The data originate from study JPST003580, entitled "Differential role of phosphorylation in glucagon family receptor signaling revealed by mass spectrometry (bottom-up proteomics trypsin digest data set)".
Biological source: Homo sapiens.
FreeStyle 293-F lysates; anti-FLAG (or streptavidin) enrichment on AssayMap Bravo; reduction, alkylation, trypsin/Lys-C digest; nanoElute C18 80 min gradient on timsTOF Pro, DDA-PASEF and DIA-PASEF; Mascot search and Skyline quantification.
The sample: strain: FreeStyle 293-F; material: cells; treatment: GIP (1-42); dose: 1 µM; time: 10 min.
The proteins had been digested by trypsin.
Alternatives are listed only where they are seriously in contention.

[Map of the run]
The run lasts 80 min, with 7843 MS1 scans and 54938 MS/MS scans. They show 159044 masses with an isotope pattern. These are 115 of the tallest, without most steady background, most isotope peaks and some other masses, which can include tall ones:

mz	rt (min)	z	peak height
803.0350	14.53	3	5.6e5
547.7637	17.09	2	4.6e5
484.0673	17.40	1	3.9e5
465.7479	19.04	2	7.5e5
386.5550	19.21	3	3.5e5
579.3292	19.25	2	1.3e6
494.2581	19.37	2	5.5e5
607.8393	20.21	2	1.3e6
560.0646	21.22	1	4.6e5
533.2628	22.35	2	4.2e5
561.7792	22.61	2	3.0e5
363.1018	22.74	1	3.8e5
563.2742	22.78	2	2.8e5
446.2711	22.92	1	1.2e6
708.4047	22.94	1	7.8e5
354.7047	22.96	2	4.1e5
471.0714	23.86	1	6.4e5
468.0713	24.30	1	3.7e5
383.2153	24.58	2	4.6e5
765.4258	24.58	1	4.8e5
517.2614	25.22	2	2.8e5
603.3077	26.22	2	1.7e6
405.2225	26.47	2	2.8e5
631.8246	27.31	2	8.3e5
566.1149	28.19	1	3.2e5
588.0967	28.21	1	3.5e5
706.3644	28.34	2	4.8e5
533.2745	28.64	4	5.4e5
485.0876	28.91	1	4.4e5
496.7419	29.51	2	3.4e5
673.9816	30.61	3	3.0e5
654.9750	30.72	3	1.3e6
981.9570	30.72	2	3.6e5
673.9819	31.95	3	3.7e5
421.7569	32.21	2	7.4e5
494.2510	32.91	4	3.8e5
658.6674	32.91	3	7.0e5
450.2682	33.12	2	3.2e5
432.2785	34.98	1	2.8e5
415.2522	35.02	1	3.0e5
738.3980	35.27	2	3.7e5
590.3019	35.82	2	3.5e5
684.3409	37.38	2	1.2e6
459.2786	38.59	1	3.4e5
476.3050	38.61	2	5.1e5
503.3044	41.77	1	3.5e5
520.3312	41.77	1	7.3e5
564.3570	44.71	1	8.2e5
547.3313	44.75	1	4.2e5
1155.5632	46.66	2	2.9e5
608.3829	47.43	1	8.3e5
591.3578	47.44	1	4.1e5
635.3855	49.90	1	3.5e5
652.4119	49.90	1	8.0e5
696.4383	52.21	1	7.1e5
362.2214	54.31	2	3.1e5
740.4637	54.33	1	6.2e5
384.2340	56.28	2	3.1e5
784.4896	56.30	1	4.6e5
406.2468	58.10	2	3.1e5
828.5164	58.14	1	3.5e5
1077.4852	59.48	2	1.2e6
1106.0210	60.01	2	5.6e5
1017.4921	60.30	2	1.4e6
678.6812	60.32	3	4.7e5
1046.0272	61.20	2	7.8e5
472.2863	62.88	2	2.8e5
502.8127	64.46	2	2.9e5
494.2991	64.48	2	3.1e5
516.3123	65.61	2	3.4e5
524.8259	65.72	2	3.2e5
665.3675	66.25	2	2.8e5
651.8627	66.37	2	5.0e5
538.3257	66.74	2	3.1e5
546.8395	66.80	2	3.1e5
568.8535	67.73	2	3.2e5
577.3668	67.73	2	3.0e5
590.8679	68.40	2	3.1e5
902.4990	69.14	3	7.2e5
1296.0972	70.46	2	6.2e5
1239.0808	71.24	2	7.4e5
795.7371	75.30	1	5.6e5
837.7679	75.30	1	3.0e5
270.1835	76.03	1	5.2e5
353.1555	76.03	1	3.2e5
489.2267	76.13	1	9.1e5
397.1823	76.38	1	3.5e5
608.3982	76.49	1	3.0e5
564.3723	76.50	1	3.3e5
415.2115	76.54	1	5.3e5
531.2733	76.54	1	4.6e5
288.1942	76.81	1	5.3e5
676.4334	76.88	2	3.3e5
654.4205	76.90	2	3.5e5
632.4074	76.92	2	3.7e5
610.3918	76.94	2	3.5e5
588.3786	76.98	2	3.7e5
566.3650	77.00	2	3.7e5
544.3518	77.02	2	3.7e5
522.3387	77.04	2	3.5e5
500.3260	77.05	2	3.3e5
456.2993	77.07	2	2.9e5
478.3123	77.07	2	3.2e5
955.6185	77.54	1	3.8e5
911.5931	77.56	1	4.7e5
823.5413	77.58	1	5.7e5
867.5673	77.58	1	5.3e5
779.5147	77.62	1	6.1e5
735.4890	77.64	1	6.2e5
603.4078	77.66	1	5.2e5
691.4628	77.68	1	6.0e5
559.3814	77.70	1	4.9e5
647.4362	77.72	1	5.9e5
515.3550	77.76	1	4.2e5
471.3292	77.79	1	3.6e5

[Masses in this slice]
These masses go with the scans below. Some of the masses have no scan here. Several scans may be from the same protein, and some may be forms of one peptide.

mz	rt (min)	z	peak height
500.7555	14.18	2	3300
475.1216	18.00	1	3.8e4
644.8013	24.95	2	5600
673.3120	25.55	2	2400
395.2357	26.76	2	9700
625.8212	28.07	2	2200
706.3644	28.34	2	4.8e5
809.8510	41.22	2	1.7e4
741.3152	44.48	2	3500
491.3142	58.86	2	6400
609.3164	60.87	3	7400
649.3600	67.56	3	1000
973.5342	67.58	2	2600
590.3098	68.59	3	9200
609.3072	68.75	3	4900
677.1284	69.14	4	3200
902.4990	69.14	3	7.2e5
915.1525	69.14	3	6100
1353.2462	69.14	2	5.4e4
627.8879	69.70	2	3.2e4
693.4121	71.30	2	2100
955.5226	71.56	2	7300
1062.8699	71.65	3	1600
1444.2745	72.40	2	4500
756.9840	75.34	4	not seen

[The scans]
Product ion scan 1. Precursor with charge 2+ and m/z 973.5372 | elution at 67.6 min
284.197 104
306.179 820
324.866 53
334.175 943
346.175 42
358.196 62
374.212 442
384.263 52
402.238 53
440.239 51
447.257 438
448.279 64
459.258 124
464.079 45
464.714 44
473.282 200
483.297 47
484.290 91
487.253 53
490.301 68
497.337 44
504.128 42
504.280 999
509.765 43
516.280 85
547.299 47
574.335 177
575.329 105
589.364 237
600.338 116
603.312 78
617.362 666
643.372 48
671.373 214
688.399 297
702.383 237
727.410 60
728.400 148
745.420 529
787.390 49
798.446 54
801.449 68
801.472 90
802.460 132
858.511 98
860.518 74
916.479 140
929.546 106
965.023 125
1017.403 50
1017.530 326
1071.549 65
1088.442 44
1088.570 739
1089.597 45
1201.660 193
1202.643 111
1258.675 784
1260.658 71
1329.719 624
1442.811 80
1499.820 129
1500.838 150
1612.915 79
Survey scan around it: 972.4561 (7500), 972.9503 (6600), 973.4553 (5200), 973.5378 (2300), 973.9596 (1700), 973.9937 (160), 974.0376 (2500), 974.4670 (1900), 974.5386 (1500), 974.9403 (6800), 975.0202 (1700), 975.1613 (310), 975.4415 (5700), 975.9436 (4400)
What each peak is:
  447.257 y4
  504.280 y5 +G
  617.362 y6 +I
  688.399 y7 +A
  801.472 y8 +I
  929.546 y9 +Q
  1017.530 b9
  1258.675 b11 +QI
  1329.719 b12 +A
  1442.811 b13 +I
  1499.820 b14 +G
  487.253 y5-NH3
  600.338 y6-NH3
  671.373 y7-NH3
  965.023 parent-NH3(2+)
Hits:
1. QLTIFNTQAQIAIGGKDK | 90%
Protein: Neurexin-3 (NRXN3, Q9Y4C0)

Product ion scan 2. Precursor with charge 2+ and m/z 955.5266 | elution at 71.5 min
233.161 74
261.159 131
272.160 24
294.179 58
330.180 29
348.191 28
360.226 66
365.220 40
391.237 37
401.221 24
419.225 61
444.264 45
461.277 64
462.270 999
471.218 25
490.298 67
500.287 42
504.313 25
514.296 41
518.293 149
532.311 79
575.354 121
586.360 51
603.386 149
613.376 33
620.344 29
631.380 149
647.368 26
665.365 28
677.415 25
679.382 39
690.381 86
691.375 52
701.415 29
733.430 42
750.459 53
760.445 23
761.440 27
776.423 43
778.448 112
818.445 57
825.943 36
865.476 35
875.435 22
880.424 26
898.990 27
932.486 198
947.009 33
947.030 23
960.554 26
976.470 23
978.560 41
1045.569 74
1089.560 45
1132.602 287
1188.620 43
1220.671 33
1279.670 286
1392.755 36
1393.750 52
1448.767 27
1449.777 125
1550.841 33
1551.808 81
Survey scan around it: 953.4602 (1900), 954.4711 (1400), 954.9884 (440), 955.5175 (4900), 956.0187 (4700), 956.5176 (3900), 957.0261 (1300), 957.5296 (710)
What each peak is:
  294.179 y2 +FK
  365.220 y3 +A
  462.270 y4 +P
  575.354 y5 +I
  690.381 y6 +D
  818.445 y7 +Q
  932.486 y8 +N
  1045.569 y9 +L
  1132.602 y10 +S
  1279.670 y11 +F
  1392.755 y12 +L
  1449.777 y13 +G
  1550.841 y14 +T
  898.990 y16(2+) +FV
  261.159 b2 +LF
  360.226 b3 +V
  461.277 b4 +T
  518.293 b5 +G
  631.380 b6 +L
  778.448 b7 +F
  865.476 b8 +S
  978.560 b9 +L
  1220.671 b11 +NQ
  1448.767 b13 +DI
  348.191 y3-NH3
  444.264 y4-H2O
  500.287 b5-H2O
  613.376 b6-H2O
  760.445 b7-H2O
  960.554 b9-H2O
  233.161 a2
  603.386 a6
  750.459 a7
  947.009 parent-NH3(2+)
  272.160 internal TGL
  471.218 internal LNQD
  1393.750 y12 iso1
Hits:
1. LFVTGLFSLNQDIPAFK | 99%
Protein: Exportin-1 (XPO1, O14980)

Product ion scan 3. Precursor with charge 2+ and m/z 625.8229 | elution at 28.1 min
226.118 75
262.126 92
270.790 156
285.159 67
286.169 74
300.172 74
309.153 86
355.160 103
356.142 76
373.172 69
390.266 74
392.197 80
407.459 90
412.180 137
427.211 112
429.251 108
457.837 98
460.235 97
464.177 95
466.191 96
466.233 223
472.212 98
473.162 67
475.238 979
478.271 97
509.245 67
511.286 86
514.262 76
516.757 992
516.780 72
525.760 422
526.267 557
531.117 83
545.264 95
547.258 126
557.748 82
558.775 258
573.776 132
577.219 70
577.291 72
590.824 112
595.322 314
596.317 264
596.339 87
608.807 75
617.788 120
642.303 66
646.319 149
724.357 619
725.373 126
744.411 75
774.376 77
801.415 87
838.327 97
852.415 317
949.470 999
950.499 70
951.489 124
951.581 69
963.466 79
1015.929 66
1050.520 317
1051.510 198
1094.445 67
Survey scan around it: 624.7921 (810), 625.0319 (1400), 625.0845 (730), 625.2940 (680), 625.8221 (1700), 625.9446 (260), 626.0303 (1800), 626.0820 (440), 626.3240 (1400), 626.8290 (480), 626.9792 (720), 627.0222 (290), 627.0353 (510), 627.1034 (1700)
What each peak is:
  595.322 y5
  724.357 y6 +E
  852.415 y7 +Q
  949.470 y8 +P
  475.238 y8(2+)
  1050.520 y9 +T
  525.760 y9(2+)
  466.233 y8-H2O(2+)
  516.757 y9-H2O(2+)
  226.118 internal PQ
  355.160 internal PQE
  412.180 internal PQEG
Hits:
1. VTTPQEGYISR | 99%
Protein: Protein MON2 homolog (MON2, Q7Z3U7)

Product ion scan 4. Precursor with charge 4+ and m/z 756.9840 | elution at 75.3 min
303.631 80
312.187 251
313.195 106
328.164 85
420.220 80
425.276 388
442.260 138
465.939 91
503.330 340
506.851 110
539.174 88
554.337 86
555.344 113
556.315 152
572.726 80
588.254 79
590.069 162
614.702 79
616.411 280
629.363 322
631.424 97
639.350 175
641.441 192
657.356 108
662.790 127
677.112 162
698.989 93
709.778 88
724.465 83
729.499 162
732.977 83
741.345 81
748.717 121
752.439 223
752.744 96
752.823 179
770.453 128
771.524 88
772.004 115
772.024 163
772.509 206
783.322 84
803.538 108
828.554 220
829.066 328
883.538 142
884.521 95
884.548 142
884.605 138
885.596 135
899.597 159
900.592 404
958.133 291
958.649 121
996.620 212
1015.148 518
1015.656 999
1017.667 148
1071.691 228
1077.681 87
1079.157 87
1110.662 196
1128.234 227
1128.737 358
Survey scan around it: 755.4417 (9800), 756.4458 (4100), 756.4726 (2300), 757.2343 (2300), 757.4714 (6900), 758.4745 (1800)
What each peak is:
  503.330 y4
  616.411 y5 +L
  729.499 y6 +L
  899.597 y8 +GI
  506.851 y9(2+) +L
  641.441 y11(2+) +RI
  771.524 y13(2+) +FI
  884.605 y15(2+) +LI
  590.069 y15(3+)
  958.133 y16(2+) +F
  1015.148 y17(2+) +N
  677.112 y17(3+)
  1071.691 y18(2+) +I
  1128.234 y19(2+) +L
  312.187 b3 +TPI
  425.276 b4 +L
  556.315 b5 +M
  657.356 b6 +T
  770.453 b7 +I
  883.538 b8 +L
  996.620 b9 +I
  1110.662 b10 +N
  639.350 b6-H2O
  752.439 b7-H2O
  772.024 y13(2+) iso1
  884.548 b8 iso1
  1015.656 y17(2+) iso1
  1128.737 y19(2+) iso1
Hits:
1. TPILMTILINFLIFIRILGILLSKLR | 98%
Protein: Gastric inhibitory polypeptide receptor (GIPR, P48546)

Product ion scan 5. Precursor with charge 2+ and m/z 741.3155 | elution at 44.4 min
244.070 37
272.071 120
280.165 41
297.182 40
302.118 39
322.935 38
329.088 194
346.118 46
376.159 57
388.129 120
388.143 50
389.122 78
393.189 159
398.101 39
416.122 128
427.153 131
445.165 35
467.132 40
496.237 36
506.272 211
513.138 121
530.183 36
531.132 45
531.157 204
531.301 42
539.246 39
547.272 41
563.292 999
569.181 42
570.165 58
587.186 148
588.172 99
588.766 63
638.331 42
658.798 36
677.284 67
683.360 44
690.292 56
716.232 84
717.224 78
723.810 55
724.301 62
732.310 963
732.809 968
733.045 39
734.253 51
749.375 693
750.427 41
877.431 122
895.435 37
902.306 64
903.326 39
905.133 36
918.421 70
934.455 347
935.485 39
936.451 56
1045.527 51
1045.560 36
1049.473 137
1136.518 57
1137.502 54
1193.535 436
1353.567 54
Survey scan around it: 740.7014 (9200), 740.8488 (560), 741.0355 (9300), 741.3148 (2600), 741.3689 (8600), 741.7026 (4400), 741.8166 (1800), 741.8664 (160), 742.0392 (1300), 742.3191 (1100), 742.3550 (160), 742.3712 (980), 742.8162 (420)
What each peak is:
  393.189 y2 +W(diox)R
  506.272 y3 +L
  563.292 y4 +G
  749.375 y5 +W
  877.431 y6 +Q
  934.455 y7 +G
  1049.473 y8 +D
  1136.518 y9 +S
  1193.535 y10 +G
  1353.567 y11 +C(cam)
  677.284 y11(2+)
  346.118 b3 +QC(cam)G
  376.159 y2-NH3
  272.071 b2-NH3
  329.088 b3-NH3
  416.122 b4-NH3
  531.157 b5-NH3
  587.186 b6-H2O
  588.172 b6-NH3
  716.232 b7-NH3
  902.306 b8-NH3
  732.310 parent-H2O(2+)
  732.809 parent-NH3(2+)
Hits:
1. QC(cam)GSDGQWGLW(diox)R | 90%
Protein: Gastric inhibitory polypeptide receptor (GIPR, P48546)

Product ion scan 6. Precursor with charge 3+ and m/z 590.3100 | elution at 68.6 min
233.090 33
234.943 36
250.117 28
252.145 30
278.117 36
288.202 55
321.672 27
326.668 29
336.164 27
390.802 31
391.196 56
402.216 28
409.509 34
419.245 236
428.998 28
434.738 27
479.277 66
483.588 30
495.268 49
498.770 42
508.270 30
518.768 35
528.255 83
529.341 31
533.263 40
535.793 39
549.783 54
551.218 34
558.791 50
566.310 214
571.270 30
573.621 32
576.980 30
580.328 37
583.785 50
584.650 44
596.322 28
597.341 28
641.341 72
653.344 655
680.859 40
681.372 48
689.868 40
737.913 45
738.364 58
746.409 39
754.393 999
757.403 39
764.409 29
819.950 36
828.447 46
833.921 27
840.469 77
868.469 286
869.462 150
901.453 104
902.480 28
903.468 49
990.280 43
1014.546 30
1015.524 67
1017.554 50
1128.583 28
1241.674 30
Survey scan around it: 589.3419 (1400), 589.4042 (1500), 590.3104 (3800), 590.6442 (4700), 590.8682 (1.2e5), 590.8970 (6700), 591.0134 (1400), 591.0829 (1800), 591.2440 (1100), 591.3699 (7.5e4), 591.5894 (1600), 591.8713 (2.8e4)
What each peak is:
  288.202 y2 +LR
  419.245 y3 +M
  566.310 y4 +F
  653.344 y5 +S
  754.393 y6 +T
  901.453 y7 +F
  1014.546 y8 +L
  1128.583 y9 +N
  1241.674 y10 +I
  689.868 y11(2+) +H
  746.409 y12(2+) +I
  278.117 b2 +NY
  391.196 b3 +I
  528.255 b4 +H
  641.341 b5 +I
  868.469 b7 +NL
  434.738 b7(2+)
  1015.524 b8 +F
  508.270 b8(2+)
  558.791 b9(2+) +T
  402.216 y3-NH3
  498.770 y8-H2O(2+)
  680.859 y11-H2O(2+)
  738.364 b6-NH3
  549.783 b9-H2O(2+)
  250.117 a2
  840.469 a7
Hits:
1. NYIHINLFTSFMLR | 99%
Protein: Gastric inhibitory polypeptide receptor (GIPR, P48546)

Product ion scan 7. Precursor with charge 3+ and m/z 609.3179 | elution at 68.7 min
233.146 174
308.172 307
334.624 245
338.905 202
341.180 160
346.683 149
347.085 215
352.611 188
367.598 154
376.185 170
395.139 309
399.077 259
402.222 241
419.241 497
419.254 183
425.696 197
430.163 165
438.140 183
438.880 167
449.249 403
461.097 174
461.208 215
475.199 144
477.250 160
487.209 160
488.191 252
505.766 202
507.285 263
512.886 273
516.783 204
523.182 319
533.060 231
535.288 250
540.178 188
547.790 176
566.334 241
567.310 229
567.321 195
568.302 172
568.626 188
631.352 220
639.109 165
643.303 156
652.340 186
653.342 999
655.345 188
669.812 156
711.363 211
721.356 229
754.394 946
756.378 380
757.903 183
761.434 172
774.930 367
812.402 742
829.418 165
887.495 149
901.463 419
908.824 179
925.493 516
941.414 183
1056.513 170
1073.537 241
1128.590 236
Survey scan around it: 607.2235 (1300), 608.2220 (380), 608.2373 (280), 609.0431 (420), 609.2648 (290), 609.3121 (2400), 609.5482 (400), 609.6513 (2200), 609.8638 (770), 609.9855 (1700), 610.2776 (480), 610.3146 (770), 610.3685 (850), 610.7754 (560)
What each peak is:
  419.241 y3 +MLR
  653.342 y5 +SF
  754.394 y6 +T
  901.463 y7 +F
  1128.590 y9 +NL
  774.930 y12(2+) +IH(cam)I
  812.402 b6
  925.493 b7 +L
  402.222 y3-NH3
Hits:
1. NYIH(cam)INLFTSFMLR | 50%
2. (cam)-NYIHINLFTSFMLR | 25%
3. anything else | 25%
Protein: Gastric inhibitory polypeptide receptor (GIPR, P48546), if the peptide is right

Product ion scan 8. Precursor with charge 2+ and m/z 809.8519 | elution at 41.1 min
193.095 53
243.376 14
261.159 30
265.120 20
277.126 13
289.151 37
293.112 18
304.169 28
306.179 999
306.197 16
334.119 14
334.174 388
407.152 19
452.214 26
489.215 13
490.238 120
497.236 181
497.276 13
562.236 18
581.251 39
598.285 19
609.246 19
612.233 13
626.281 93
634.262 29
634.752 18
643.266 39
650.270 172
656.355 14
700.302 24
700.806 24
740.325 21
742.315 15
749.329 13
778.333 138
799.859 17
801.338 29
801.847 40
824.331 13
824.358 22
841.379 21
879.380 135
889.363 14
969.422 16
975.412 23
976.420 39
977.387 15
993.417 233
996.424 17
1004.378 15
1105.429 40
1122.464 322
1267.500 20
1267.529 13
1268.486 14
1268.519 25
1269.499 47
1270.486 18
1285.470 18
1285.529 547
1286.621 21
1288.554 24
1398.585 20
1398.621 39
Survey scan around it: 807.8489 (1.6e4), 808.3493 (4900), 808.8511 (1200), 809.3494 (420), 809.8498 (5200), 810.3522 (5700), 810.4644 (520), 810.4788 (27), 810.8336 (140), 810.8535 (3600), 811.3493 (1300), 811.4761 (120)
What each peak is:
  490.238 y3 +WER
  650.270 y4 +C(cam)
  778.333 y5 +Q
  879.380 y6 +T
  993.417 y7 +N
  1122.464 y8 +E
  1285.529 y9 +Y
  643.266 y9(2+)
  1398.621 y10 +L
  334.174 b2 +(cam)-YL
  497.236 b3 +Y
  626.281 b4 +E
  740.325 b5 +N
  841.379 b6 +T
  969.422 b7 +Q
  975.412 y7-H2O
  1105.429 y8-NH3
  1267.529 y9-H2O
  1268.486 y9-NH3
  634.262 y9-H2O(2+)
  634.752 y9-NH3(2+)
  824.358 b6-NH3
  193.095 a1
  306.179 a2
  598.285 a4
  801.338 parent-NH3(2+)
  265.120 internal YE-CO
  293.112 internal YE
  801.847 parent-NH3(2+) iso1
Hits:
1. (cam)-YLYENTQC(cam)WER | 80%
2. anything else | 20%
Protein: Gastric inhibitory polypeptide receptor (GIPR, P48546), if the peptide is right

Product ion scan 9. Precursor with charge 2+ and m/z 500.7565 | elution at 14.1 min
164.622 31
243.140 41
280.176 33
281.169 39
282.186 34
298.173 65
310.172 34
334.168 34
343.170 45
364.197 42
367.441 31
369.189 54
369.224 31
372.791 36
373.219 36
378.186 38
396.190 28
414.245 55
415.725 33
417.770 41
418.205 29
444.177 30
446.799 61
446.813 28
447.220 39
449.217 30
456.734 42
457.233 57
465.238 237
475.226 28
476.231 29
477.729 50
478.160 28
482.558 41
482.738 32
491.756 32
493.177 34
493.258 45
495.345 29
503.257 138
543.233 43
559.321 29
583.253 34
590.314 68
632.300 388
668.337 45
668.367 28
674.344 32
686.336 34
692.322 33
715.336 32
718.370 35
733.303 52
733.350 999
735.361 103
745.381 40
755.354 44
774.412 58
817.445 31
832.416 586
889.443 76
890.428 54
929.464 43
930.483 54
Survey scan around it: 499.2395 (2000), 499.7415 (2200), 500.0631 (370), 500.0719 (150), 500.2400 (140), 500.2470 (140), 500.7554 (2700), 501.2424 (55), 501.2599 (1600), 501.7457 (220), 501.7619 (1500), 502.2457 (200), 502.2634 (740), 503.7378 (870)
What each peak is:
  503.257 y4
  632.300 y5 +E
  733.350 y6 +T
  832.416 y7 +V
  929.464 y8 +P
  465.238 y8(2+)
  755.354 b7
  715.336 y6-H2O
  491.756 parent-H2O(2+)
Hits:
1. APVTEEQAR | 99%
Protein: Gastric inhibitory polypeptide receptor (GIPR, P48546)

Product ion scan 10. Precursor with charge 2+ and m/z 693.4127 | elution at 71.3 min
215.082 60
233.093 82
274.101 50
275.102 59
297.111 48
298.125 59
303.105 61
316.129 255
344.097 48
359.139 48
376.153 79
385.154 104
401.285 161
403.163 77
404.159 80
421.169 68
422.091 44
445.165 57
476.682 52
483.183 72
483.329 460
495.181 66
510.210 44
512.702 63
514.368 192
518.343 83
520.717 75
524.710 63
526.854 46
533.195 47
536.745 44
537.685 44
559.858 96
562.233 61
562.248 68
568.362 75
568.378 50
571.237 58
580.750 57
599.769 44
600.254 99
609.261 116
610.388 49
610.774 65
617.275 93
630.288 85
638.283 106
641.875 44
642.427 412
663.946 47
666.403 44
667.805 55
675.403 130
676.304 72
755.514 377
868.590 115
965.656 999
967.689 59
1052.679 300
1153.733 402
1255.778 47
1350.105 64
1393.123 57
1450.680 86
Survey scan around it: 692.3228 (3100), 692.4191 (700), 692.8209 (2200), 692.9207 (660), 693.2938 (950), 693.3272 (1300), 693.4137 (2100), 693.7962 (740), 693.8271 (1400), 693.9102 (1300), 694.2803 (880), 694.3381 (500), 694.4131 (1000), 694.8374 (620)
What each peak is:
  401.285 y3 +LLR
  514.368 y4 +L
  642.427 y5 +Q
  755.514 y6 +L
  868.590 y7 +I
  965.656 y8 +P
  483.329 y8(2+)
  1052.679 y9 +S
  526.854 y9(2+)
  1153.733 y10 +T
  233.093 b2 +MT
  421.169 b4 +TS
  568.362 y10-H2O(2+)
  215.082 b2-H2O
  316.129 b3-H2O
  403.163 b4-H2O
Hits:
1. MTTSPILQLLLR | 99%
Protein: Gastric inhibitory polypeptide receptor (GIPR, P48546)

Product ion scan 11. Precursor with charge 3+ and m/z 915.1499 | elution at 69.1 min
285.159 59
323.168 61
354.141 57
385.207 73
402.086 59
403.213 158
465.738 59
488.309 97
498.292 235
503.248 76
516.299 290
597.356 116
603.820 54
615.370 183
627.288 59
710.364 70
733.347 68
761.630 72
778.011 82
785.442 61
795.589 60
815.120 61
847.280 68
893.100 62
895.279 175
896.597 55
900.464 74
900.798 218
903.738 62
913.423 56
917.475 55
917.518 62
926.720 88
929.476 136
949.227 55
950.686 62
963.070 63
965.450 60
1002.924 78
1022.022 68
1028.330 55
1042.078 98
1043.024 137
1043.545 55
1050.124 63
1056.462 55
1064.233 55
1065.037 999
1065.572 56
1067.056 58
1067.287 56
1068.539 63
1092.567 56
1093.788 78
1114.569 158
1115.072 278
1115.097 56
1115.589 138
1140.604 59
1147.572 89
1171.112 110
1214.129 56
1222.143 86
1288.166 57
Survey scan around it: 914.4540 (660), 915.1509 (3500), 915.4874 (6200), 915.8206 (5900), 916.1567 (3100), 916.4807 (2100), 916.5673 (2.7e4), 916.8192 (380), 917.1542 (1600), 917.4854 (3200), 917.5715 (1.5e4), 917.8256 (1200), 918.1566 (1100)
What each peak is:
  733.347 y6
  1147.572 y10
  1065.037 y19(2+)
  1114.569 y20(2+) +V
  1171.112 y21(2+) +L
  516.299 b5
  615.370 b6 +V
  385.207 b4-H2O
  498.292 b5-H2O
  597.356 b6-H2O
  488.309 a5
  1115.072 y20(2+) iso1
Hits:
1. STLTLVPLLGVHEVVFAPVTEEQAR and a calcium ion in place of two protons (+37.947 Da), position not fixed by the fragments | 40%
2. anything else | 60%
Protein: Gastric inhibitory polypeptide receptor (GIPR, P48546), if the peptide is right

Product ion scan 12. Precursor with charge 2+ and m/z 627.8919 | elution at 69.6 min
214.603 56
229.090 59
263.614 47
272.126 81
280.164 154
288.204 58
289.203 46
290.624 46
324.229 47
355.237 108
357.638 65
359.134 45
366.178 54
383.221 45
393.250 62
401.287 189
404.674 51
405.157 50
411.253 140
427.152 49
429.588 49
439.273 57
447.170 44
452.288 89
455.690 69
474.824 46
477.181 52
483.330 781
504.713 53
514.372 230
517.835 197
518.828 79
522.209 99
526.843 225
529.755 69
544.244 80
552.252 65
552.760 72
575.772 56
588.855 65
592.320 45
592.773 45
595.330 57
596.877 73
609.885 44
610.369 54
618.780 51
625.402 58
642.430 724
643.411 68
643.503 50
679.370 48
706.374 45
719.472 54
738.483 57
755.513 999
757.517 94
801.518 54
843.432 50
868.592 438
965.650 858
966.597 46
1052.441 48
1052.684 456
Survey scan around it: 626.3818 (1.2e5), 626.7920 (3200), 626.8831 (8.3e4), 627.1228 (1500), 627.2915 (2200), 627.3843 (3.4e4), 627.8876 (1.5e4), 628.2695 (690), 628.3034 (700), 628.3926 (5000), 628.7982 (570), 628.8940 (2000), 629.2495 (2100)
Relative to scan 10, this peptide measures about 131.04 Da lighter. The peaks in common include that scan's y4, y5, y6, y7, y8, y8(2+), y9 and y9(2+).
What each peak is:
  288.204 y2 +LR
  401.287 y3 +L
  514.372 y4 +L
  642.430 y5 +Q
  755.513 y6 +L
  868.592 y7 +I
  965.650 y8 +P
  483.330 y8(2+)
  1052.684 y9 +S
  526.843 y9(2+)
  625.402 y5-NH3
  738.483 y6-NH3
  517.835 y9-H2O(2+)
  272.126 b3-H2O
  324.229 internal PIL
  355.237 internal ILQ
  452.288 internal PILQ
Hits:
1. TTSPILQLLLR | 99%
Protein: Gastric inhibitory polypeptide receptor (GIPR, P48546)

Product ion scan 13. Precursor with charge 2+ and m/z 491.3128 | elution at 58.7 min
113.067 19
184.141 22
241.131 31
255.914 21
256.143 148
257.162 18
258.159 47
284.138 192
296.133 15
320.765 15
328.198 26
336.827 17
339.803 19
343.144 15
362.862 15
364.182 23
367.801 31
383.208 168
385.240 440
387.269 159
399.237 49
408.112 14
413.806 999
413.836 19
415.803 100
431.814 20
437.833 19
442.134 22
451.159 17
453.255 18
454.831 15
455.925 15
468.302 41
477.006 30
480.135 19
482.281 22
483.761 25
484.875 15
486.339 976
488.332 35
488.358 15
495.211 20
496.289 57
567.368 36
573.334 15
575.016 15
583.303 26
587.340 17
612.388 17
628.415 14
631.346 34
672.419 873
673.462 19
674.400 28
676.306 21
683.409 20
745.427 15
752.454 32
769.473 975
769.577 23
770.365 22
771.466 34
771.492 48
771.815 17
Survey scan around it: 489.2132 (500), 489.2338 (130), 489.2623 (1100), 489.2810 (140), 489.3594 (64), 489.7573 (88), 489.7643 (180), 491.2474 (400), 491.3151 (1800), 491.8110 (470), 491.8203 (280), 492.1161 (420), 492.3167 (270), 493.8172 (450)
What each peak is:
  387.269 y3 +IVR
  486.339 y4 +V
  672.419 y5 +W
  769.473 y6 +P
  385.240 y6(2+)
  496.289 b4
  257.162 y2-NH3
  328.198 y5-NH3(2+)
  256.143 internal PW-CO
  284.138 internal PW
  383.208 internal PWV
  399.237 internal WVI
Hits:
1. VIPWVIVR | 95%
Protein: Gastric inhibitory polypeptide receptor (GIPR, P48546)

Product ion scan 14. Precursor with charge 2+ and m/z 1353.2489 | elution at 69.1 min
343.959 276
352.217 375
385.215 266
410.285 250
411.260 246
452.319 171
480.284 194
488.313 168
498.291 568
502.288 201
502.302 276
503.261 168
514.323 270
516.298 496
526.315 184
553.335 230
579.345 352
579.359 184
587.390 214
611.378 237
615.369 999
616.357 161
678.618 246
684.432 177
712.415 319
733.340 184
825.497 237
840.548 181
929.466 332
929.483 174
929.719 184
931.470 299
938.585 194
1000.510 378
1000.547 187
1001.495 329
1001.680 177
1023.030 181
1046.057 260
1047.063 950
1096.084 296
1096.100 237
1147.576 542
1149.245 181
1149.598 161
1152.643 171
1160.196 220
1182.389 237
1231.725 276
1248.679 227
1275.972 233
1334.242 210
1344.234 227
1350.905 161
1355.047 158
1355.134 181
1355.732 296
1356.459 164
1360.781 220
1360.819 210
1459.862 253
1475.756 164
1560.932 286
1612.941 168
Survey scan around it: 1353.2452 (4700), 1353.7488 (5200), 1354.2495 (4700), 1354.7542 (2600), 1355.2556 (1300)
Against scan 9, the neutral mass is about 1704.98 Da heavier. Shared peaks include that scan's y4, y6 and y8.
What each peak is:
  503.261 y4
  733.340 y6 +TE
  929.466 y8 +PV
  1000.510 y9 +A
  1147.576 y10 +F
  1046.057 y19(2+)
  516.298 b5
  615.369 b6 +V
  712.415 b7 +P
  825.497 b8 +L
  938.585 b9 +L
  1231.725 b12 +GVH
  1360.781 b13 +E
  1459.862 b14 +V
  385.215 b4-H2O
  498.291 b5-H2O
  1344.234 parent-H2O(2+)
  411.260 internal TLVP
Hits:
1. STLTLVPLLGVHEVVFAPVTEEQAR | 99%
Protein: Gastric inhibitory polypeptide receptor (GIPR, P48546)

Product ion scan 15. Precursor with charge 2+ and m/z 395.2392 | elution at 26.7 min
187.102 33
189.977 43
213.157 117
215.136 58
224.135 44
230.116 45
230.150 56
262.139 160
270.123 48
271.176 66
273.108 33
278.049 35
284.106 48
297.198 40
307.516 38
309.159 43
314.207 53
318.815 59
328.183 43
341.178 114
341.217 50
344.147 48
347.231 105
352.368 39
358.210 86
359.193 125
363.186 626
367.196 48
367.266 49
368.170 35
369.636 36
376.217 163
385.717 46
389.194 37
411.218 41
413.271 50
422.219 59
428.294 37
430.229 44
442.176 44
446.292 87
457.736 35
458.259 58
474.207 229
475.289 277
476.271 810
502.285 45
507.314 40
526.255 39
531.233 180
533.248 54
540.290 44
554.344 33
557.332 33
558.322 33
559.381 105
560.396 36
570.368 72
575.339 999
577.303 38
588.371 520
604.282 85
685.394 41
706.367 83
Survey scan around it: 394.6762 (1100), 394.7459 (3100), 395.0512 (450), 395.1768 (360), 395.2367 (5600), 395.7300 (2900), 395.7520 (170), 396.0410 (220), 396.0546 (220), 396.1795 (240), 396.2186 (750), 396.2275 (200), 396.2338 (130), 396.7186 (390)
What each peak is:
  347.231 y3 +LSK
  476.271 y4 +E
  575.339 y5 +V
  215.136 b2 +TL
  314.207 b3 +V
  458.259 y4-H2O
  557.332 y5-H2O
Hits:
1. TLVELSK | 35%
2. anything else | 65%
Protein: Pyroglutamyl-peptidase 1-like protein (PGPEP1L, A6NFU8), if the peptide is right

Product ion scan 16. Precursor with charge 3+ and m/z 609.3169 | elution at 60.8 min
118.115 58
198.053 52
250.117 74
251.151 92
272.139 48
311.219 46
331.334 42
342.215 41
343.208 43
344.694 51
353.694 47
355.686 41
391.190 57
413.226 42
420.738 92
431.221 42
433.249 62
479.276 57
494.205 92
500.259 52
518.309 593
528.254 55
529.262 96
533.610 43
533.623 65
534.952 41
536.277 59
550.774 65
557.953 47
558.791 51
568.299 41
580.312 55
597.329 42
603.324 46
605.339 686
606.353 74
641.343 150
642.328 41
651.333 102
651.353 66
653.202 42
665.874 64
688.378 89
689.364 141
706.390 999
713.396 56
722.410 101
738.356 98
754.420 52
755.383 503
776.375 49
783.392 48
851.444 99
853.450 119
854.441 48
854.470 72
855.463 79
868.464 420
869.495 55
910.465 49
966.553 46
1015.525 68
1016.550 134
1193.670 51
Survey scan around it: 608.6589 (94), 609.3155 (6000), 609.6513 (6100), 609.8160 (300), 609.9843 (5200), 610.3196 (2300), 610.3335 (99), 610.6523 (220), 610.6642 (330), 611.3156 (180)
Compared with scan 6, this peptide measures about 57.02 Da heavier. Shared peaks include scan 6's b3, b4, b5, b7, b8 and b9(2+).
What each peak is:
  355.686 y5(2+)
  536.277 y8(2+) +LFT
  391.190 b3 +NYI
  528.254 b4 +H
  641.343 b5 +I
  755.383 b6 +N
  868.464 b7 +L
  1015.525 b8 +F
  558.791 b9(2+) +T
  738.356 b6-NH3
  851.444 b7-NH3
  250.117 a2
  500.259 a4
  603.324 parent-H2O(3+)
Hits:
1. NYIHINLFTSFM(cam)LR | 60%
2. anything else | 40%
Protein: Gastric inhibitory polypeptide receptor (GIPR, P48546), if the peptide is right

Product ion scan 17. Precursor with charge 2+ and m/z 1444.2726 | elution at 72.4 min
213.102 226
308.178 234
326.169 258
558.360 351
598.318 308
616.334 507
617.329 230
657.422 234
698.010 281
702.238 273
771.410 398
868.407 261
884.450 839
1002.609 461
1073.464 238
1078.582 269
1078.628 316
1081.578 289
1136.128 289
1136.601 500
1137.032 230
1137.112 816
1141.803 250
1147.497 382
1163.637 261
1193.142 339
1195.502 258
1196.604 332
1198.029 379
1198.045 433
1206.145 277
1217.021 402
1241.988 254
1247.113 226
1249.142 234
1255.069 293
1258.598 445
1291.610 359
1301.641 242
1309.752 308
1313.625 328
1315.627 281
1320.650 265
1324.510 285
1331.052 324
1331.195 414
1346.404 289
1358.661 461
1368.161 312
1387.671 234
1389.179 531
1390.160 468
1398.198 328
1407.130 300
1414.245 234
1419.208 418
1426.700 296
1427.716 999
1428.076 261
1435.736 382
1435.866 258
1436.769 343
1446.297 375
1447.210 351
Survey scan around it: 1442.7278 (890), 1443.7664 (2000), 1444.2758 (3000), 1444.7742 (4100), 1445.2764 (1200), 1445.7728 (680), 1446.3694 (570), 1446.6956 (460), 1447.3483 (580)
What each peak is:
  558.360 y5
  657.422 y6 +V
  1078.582 y9 +Q(deam)EY
  1136.601 y20(2+)
  616.334 b6
  884.450 b9 +PGN
  598.318 b6-H2O
  1291.610 b13-NH3
  1435.736 parent-NH3(2+)
  1137.112 y20(2+) iso1
Hits:
1. ISTSLNPGNPVNNQIFLQ(deam)EYVANLLK | 25%
2. ISTSLNPGNPVNNQIFLQEYVANLLK picked at isotope +1 | 25%
3. anything else | 50%
Protein: Exportin-1 (XPO1, O14980), if the peptide is right

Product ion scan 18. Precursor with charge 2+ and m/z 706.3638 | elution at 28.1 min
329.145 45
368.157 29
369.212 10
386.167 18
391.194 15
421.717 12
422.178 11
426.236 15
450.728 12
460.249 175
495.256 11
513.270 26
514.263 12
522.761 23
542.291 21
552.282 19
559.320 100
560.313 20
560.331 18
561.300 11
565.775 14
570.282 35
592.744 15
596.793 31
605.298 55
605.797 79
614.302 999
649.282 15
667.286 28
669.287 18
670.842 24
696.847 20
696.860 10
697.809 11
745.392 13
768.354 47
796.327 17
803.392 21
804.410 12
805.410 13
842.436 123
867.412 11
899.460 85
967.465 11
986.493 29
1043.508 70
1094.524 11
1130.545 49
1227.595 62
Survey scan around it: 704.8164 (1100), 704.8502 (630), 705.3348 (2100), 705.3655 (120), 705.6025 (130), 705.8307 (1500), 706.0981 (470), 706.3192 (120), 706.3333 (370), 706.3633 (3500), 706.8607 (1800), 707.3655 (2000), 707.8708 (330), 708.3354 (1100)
What each peak is:
  460.249 y4
  559.320 y5 +V
  745.392 y7 +GE
  842.436 y8 +P
  421.717 y8(2+)
  899.460 y9 +G
  986.493 y10 +S
  1043.508 y11 +G
  1130.545 y12 +S
  565.775 y12(2+)
  1227.595 y13 +P
  614.302 y13(2+)
  670.842 y14(2+) +L
  369.212 b4
  426.236 b5 +G
  513.270 b6 +S
  570.282 b7 +G
  542.291 y5-NH3
  605.298 y13-H2O(2+)
  605.797 y13-NH3(2+)
  495.256 b6-H2O
  552.282 b7-H2O
  329.145 internal PSGS
  386.167 internal PSGSG
Hits:
1. ALPSGSGPGEVPTSR | 99%
Protein: Gastric inhibitory polypeptide receptor (GIPR, P48546)

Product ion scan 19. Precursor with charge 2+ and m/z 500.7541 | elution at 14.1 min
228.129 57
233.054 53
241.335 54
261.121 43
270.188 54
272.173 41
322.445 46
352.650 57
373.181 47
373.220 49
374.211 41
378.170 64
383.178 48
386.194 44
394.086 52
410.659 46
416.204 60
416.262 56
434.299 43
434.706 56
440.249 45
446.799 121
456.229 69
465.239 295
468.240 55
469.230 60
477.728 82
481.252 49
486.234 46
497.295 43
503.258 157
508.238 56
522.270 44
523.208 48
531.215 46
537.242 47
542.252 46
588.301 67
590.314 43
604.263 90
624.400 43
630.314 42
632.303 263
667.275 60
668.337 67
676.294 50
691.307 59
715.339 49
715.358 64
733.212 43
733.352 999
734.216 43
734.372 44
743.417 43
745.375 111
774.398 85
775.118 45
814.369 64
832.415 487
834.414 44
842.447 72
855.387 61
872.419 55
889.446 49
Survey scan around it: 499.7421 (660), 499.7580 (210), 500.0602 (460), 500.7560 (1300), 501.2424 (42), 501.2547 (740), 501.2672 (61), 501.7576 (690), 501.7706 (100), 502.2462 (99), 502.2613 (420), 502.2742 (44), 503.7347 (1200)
Same precursor as scan 9 and at about the same time. Recurring here: scan 9's y4, y5, y6, y7 and y8(2+).
What each peak is:
  374.211 y3 +QAR
  503.258 y4 +E
  632.303 y5 +E
  733.352 y6 +T
  832.415 y7 +V
  465.239 y8(2+) +P
  486.234 y4-NH3
  715.339 y6-H2O
  456.229 y8-H2O(2+)
Hits:
1. APVTEEQAR | 99%
Protein: Gastric inhibitory polypeptide receptor (GIPR, P48546)

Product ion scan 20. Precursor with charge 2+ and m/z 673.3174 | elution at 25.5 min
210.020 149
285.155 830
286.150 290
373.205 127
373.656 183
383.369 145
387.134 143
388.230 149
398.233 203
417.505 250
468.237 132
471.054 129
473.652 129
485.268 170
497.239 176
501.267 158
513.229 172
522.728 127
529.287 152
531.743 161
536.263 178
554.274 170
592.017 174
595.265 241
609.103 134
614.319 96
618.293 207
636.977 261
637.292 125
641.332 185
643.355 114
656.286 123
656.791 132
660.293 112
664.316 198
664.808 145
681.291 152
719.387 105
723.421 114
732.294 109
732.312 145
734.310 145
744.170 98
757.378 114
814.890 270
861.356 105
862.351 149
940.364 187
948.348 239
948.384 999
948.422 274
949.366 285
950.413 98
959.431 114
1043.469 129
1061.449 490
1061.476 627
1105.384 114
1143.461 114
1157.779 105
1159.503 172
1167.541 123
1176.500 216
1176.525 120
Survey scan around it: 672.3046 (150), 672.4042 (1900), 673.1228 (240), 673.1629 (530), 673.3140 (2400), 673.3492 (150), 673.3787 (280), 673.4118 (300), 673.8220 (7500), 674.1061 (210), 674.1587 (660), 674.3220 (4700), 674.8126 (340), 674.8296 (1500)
What each peak is:
  732.312 y6
  861.356 y7 +E
  948.384 y8 +S
  1061.476 y9 +I
  285.155 b2 +(cam)-IN
  398.233 b3 +I
  485.268 b4 +S
  614.319 b5 +E
  286.150 y2-H2O
  1043.469 y9-H2O
  522.728 y9-NH3(2+)
  468.237 b4-NH3
  664.316 parent-H2O(2+)
  664.808 parent-NH3(2+)
  387.134 internal C(cam)PE
Hits:
1. (cam)-INISEGNC(cam)PER | 30%
2. anything else | 70%
Protein: Poly(rC)-binding protein 2 (PCBP2, Q15366) (or a close relative), if the peptide is right

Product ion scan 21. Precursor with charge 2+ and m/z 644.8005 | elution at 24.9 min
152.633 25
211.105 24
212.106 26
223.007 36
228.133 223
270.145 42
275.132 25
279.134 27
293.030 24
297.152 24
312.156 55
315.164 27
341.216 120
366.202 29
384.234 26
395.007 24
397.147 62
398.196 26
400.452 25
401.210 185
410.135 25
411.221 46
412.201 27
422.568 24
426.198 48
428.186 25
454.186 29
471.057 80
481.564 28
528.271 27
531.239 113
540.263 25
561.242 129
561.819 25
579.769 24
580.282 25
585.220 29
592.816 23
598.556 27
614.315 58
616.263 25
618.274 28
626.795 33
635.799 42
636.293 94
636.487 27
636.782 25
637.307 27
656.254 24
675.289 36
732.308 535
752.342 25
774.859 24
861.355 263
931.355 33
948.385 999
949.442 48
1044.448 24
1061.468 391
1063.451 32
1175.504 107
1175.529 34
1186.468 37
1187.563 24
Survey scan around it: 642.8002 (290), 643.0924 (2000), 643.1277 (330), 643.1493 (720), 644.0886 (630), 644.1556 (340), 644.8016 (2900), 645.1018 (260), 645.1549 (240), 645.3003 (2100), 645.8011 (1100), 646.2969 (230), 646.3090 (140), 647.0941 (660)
What each peak is:
  401.210 y3 +PER
  561.242 y4 +C(cam)
  675.289 y5 +N
  732.308 y6 +G
  861.355 y7 +E
  948.385 y8 +S
  1061.468 y9 +I
  531.239 y9(2+)
  1175.504 y10 +N
  228.133 b2 +IN
  341.216 b3 +I
  614.315 b6 +SEG
  931.355 y8-NH3
  1044.448 y9-NH3
  211.105 b2-NH3
  411.221 b4-NH3
  540.263 b5-NH3
  635.799 parent-H2O(2+)
  636.293 parent-NH3(2+)
  315.164 internal NIS
Hits:
1. INISEGNC(cam)PER | 99%
Protein: Poly(rC)-binding protein 2 (PCBP2, Q15366) (or a close relative)

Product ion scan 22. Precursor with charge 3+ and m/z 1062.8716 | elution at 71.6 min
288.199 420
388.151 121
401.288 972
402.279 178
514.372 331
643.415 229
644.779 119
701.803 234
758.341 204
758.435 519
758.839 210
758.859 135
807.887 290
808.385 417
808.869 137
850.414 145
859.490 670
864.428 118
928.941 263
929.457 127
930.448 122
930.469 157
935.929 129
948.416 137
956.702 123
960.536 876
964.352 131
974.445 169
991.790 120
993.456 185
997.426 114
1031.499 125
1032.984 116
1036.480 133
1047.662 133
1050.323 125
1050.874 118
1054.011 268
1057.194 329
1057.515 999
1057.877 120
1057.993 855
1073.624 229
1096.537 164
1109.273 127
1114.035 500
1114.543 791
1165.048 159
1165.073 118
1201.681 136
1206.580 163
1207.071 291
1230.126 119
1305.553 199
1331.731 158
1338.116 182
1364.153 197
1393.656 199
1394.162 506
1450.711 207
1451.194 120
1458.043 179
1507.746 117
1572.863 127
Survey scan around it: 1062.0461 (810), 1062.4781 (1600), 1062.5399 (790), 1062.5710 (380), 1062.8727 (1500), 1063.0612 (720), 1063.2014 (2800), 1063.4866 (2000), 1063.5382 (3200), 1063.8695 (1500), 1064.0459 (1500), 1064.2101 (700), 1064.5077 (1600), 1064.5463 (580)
What each peak is:
  288.199 y2 +IR
  401.288 y3 +L
  514.372 y4 +I
  643.415 y5 +E
  758.435 y6 +D
  859.490 y7 +T
  960.536 y8 +T
  1073.624 y9 +L
  1201.681 y10 +Q
  1572.863 y13 +LEE
  1305.553 b10
  701.803 b11(2+) +P
  758.341 b12(2+) +L
  807.887 b13(2+) +V
  864.428 b14(2+) +L
  928.941 b15(2+) +E
  993.456 b16(2+) +E
  1057.515 b17(2+) +Q
  1114.035 b18(2+) +L
  1393.656 b23(2+)
  1206.580 b20-NH3(2+)
  1057.194 parent-NH3(3+)
  758.839 b12(2+) iso1
  808.385 b13(2+) iso1
  1114.543 b18(2+) iso1
  1207.071 b20-NH3(2+) iso1
  1394.162 b23(2+) iso1
Hits:
1. (cam)-SSRPEFDWQDPLVLEEQLTTDEILIR | 60%
2. anything else | 40%
Protein: Glutaryl-CoA dehydrogenase, mitochondrial (GCDH, Q92947), if the peptide is right

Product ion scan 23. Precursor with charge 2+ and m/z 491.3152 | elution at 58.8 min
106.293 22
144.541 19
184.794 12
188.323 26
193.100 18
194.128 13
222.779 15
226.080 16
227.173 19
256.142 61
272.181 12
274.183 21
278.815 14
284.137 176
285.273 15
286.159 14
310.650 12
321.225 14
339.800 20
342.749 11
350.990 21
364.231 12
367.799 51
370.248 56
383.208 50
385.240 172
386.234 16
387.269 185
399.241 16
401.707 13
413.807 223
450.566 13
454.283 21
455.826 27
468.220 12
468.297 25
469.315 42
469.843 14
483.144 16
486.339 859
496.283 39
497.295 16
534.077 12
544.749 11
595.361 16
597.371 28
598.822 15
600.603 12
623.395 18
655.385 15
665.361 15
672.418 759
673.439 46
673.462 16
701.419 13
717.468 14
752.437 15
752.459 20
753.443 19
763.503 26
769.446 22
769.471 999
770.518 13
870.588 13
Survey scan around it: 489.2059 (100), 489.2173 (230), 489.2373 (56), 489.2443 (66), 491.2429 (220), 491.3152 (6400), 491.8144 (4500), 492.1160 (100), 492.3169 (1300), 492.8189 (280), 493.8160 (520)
The same precursor as scan 13 and at about the same time. Shared peaks include that scan's b4, y3, y4, y5, y6 and y6(2+).
What each peak is:
  274.183 y2 +VR
  387.269 y3 +I
  486.339 y4 +V
  672.418 y5 +W
  769.471 y6 +P
  385.240 y6(2+)
  496.283 b4
  595.361 b5 +V
  370.248 y3-NH3
  469.315 y4-NH3
  655.385 y5-NH3
  752.437 y6-NH3
  468.297 a4
  256.142 internal PW-CO
  284.137 internal PW
  383.208 internal PWV
  399.241 internal WVI
Hits:
1. VIPWVIVR | 99%
Protein: Gastric inhibitory polypeptide receptor (GIPR, P48546)

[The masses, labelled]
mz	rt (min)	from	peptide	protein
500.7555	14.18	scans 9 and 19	APVTEEQAR	GIPR
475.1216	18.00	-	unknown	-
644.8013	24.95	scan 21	INISEGNC(cam)PER	PCBP2 (or a close relative)
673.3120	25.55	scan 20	(cam)-INISEGNC(cam)PER (only a guess)	PCBP2 (or a close relative), if the peptide is right
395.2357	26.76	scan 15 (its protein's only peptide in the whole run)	TLVELSK (only a guess)	PGPEP1L, if the peptide is right (rests on one peptide)
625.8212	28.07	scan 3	VTTPQEGYISR	MON2
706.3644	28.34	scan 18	ALPSGSGPGEVPTSR	GIPR
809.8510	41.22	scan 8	(cam)-YLYENTQC(cam)WER (uncertain)	GIPR, if the peptide is right
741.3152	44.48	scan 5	QC(cam)GSDGQWGLW(diox)R	GIPR
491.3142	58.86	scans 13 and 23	VIPWVIVR	GIPR
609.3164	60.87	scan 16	NYIHINLFTSFM(cam)LR (uncertain)	GIPR, if the peptide is right
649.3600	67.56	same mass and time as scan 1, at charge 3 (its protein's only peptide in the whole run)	QLTIFNTQAQIAIGGKDK	NRXN3 (rests on one peptide)
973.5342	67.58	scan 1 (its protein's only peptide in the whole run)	QLTIFNTQAQIAIGGKDK	NRXN3 (rests on one peptide)
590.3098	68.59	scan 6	NYIHINLFTSFMLR	GIPR
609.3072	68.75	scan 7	NYIH(cam)INLFTSFMLR (only a guess)	GIPR, if the peptide is right
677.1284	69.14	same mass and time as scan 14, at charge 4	STLTLVPLLGVHEVVFAPVTEEQAR	GIPR
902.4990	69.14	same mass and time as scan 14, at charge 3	STLTLVPLLGVHEVVFAPVTEEQAR	GIPR
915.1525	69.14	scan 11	STLTLVPLLGVHEVVFAPVTEEQAR and a calcium ion in place of two protons (+37.947 Da), position not fixed by the fragments (only a guess)	GIPR, if the peptide is right
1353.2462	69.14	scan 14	STLTLVPLLGVHEVVFAPVTEEQAR	GIPR
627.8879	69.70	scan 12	TTSPILQLLLR	GIPR
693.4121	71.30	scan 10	MTTSPILQLLLR	GIPR
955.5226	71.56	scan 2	LFVTGLFSLNQDIPAFK	XPO1
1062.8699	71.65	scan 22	(cam)-SSRPEFDWQDPLVLEEQLTTDEILIR (uncertain)	GCDH, if the peptide is right
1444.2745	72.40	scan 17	ISTSLNPGNPVNNQIFLQ(deam)EYVANLLK (only a guess)	XPO1, if the peptide is right
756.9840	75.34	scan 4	TPILMTILINFLIFIRILGILLSKLR	GIPR

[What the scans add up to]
- Scans 4, 5, 6, 9, 10, 12, 13, 14, 18, 19 and 23: 9 peptides of Gastric inhibitory polypeptide receptor (GIPR, P48546). These scans cover residues 1-12, 102-113, 170-183, 271-278, 301-326, 342-366 and 430-444 of its 466 residues. Scans 7, 8, 11 and 16 may belong here too.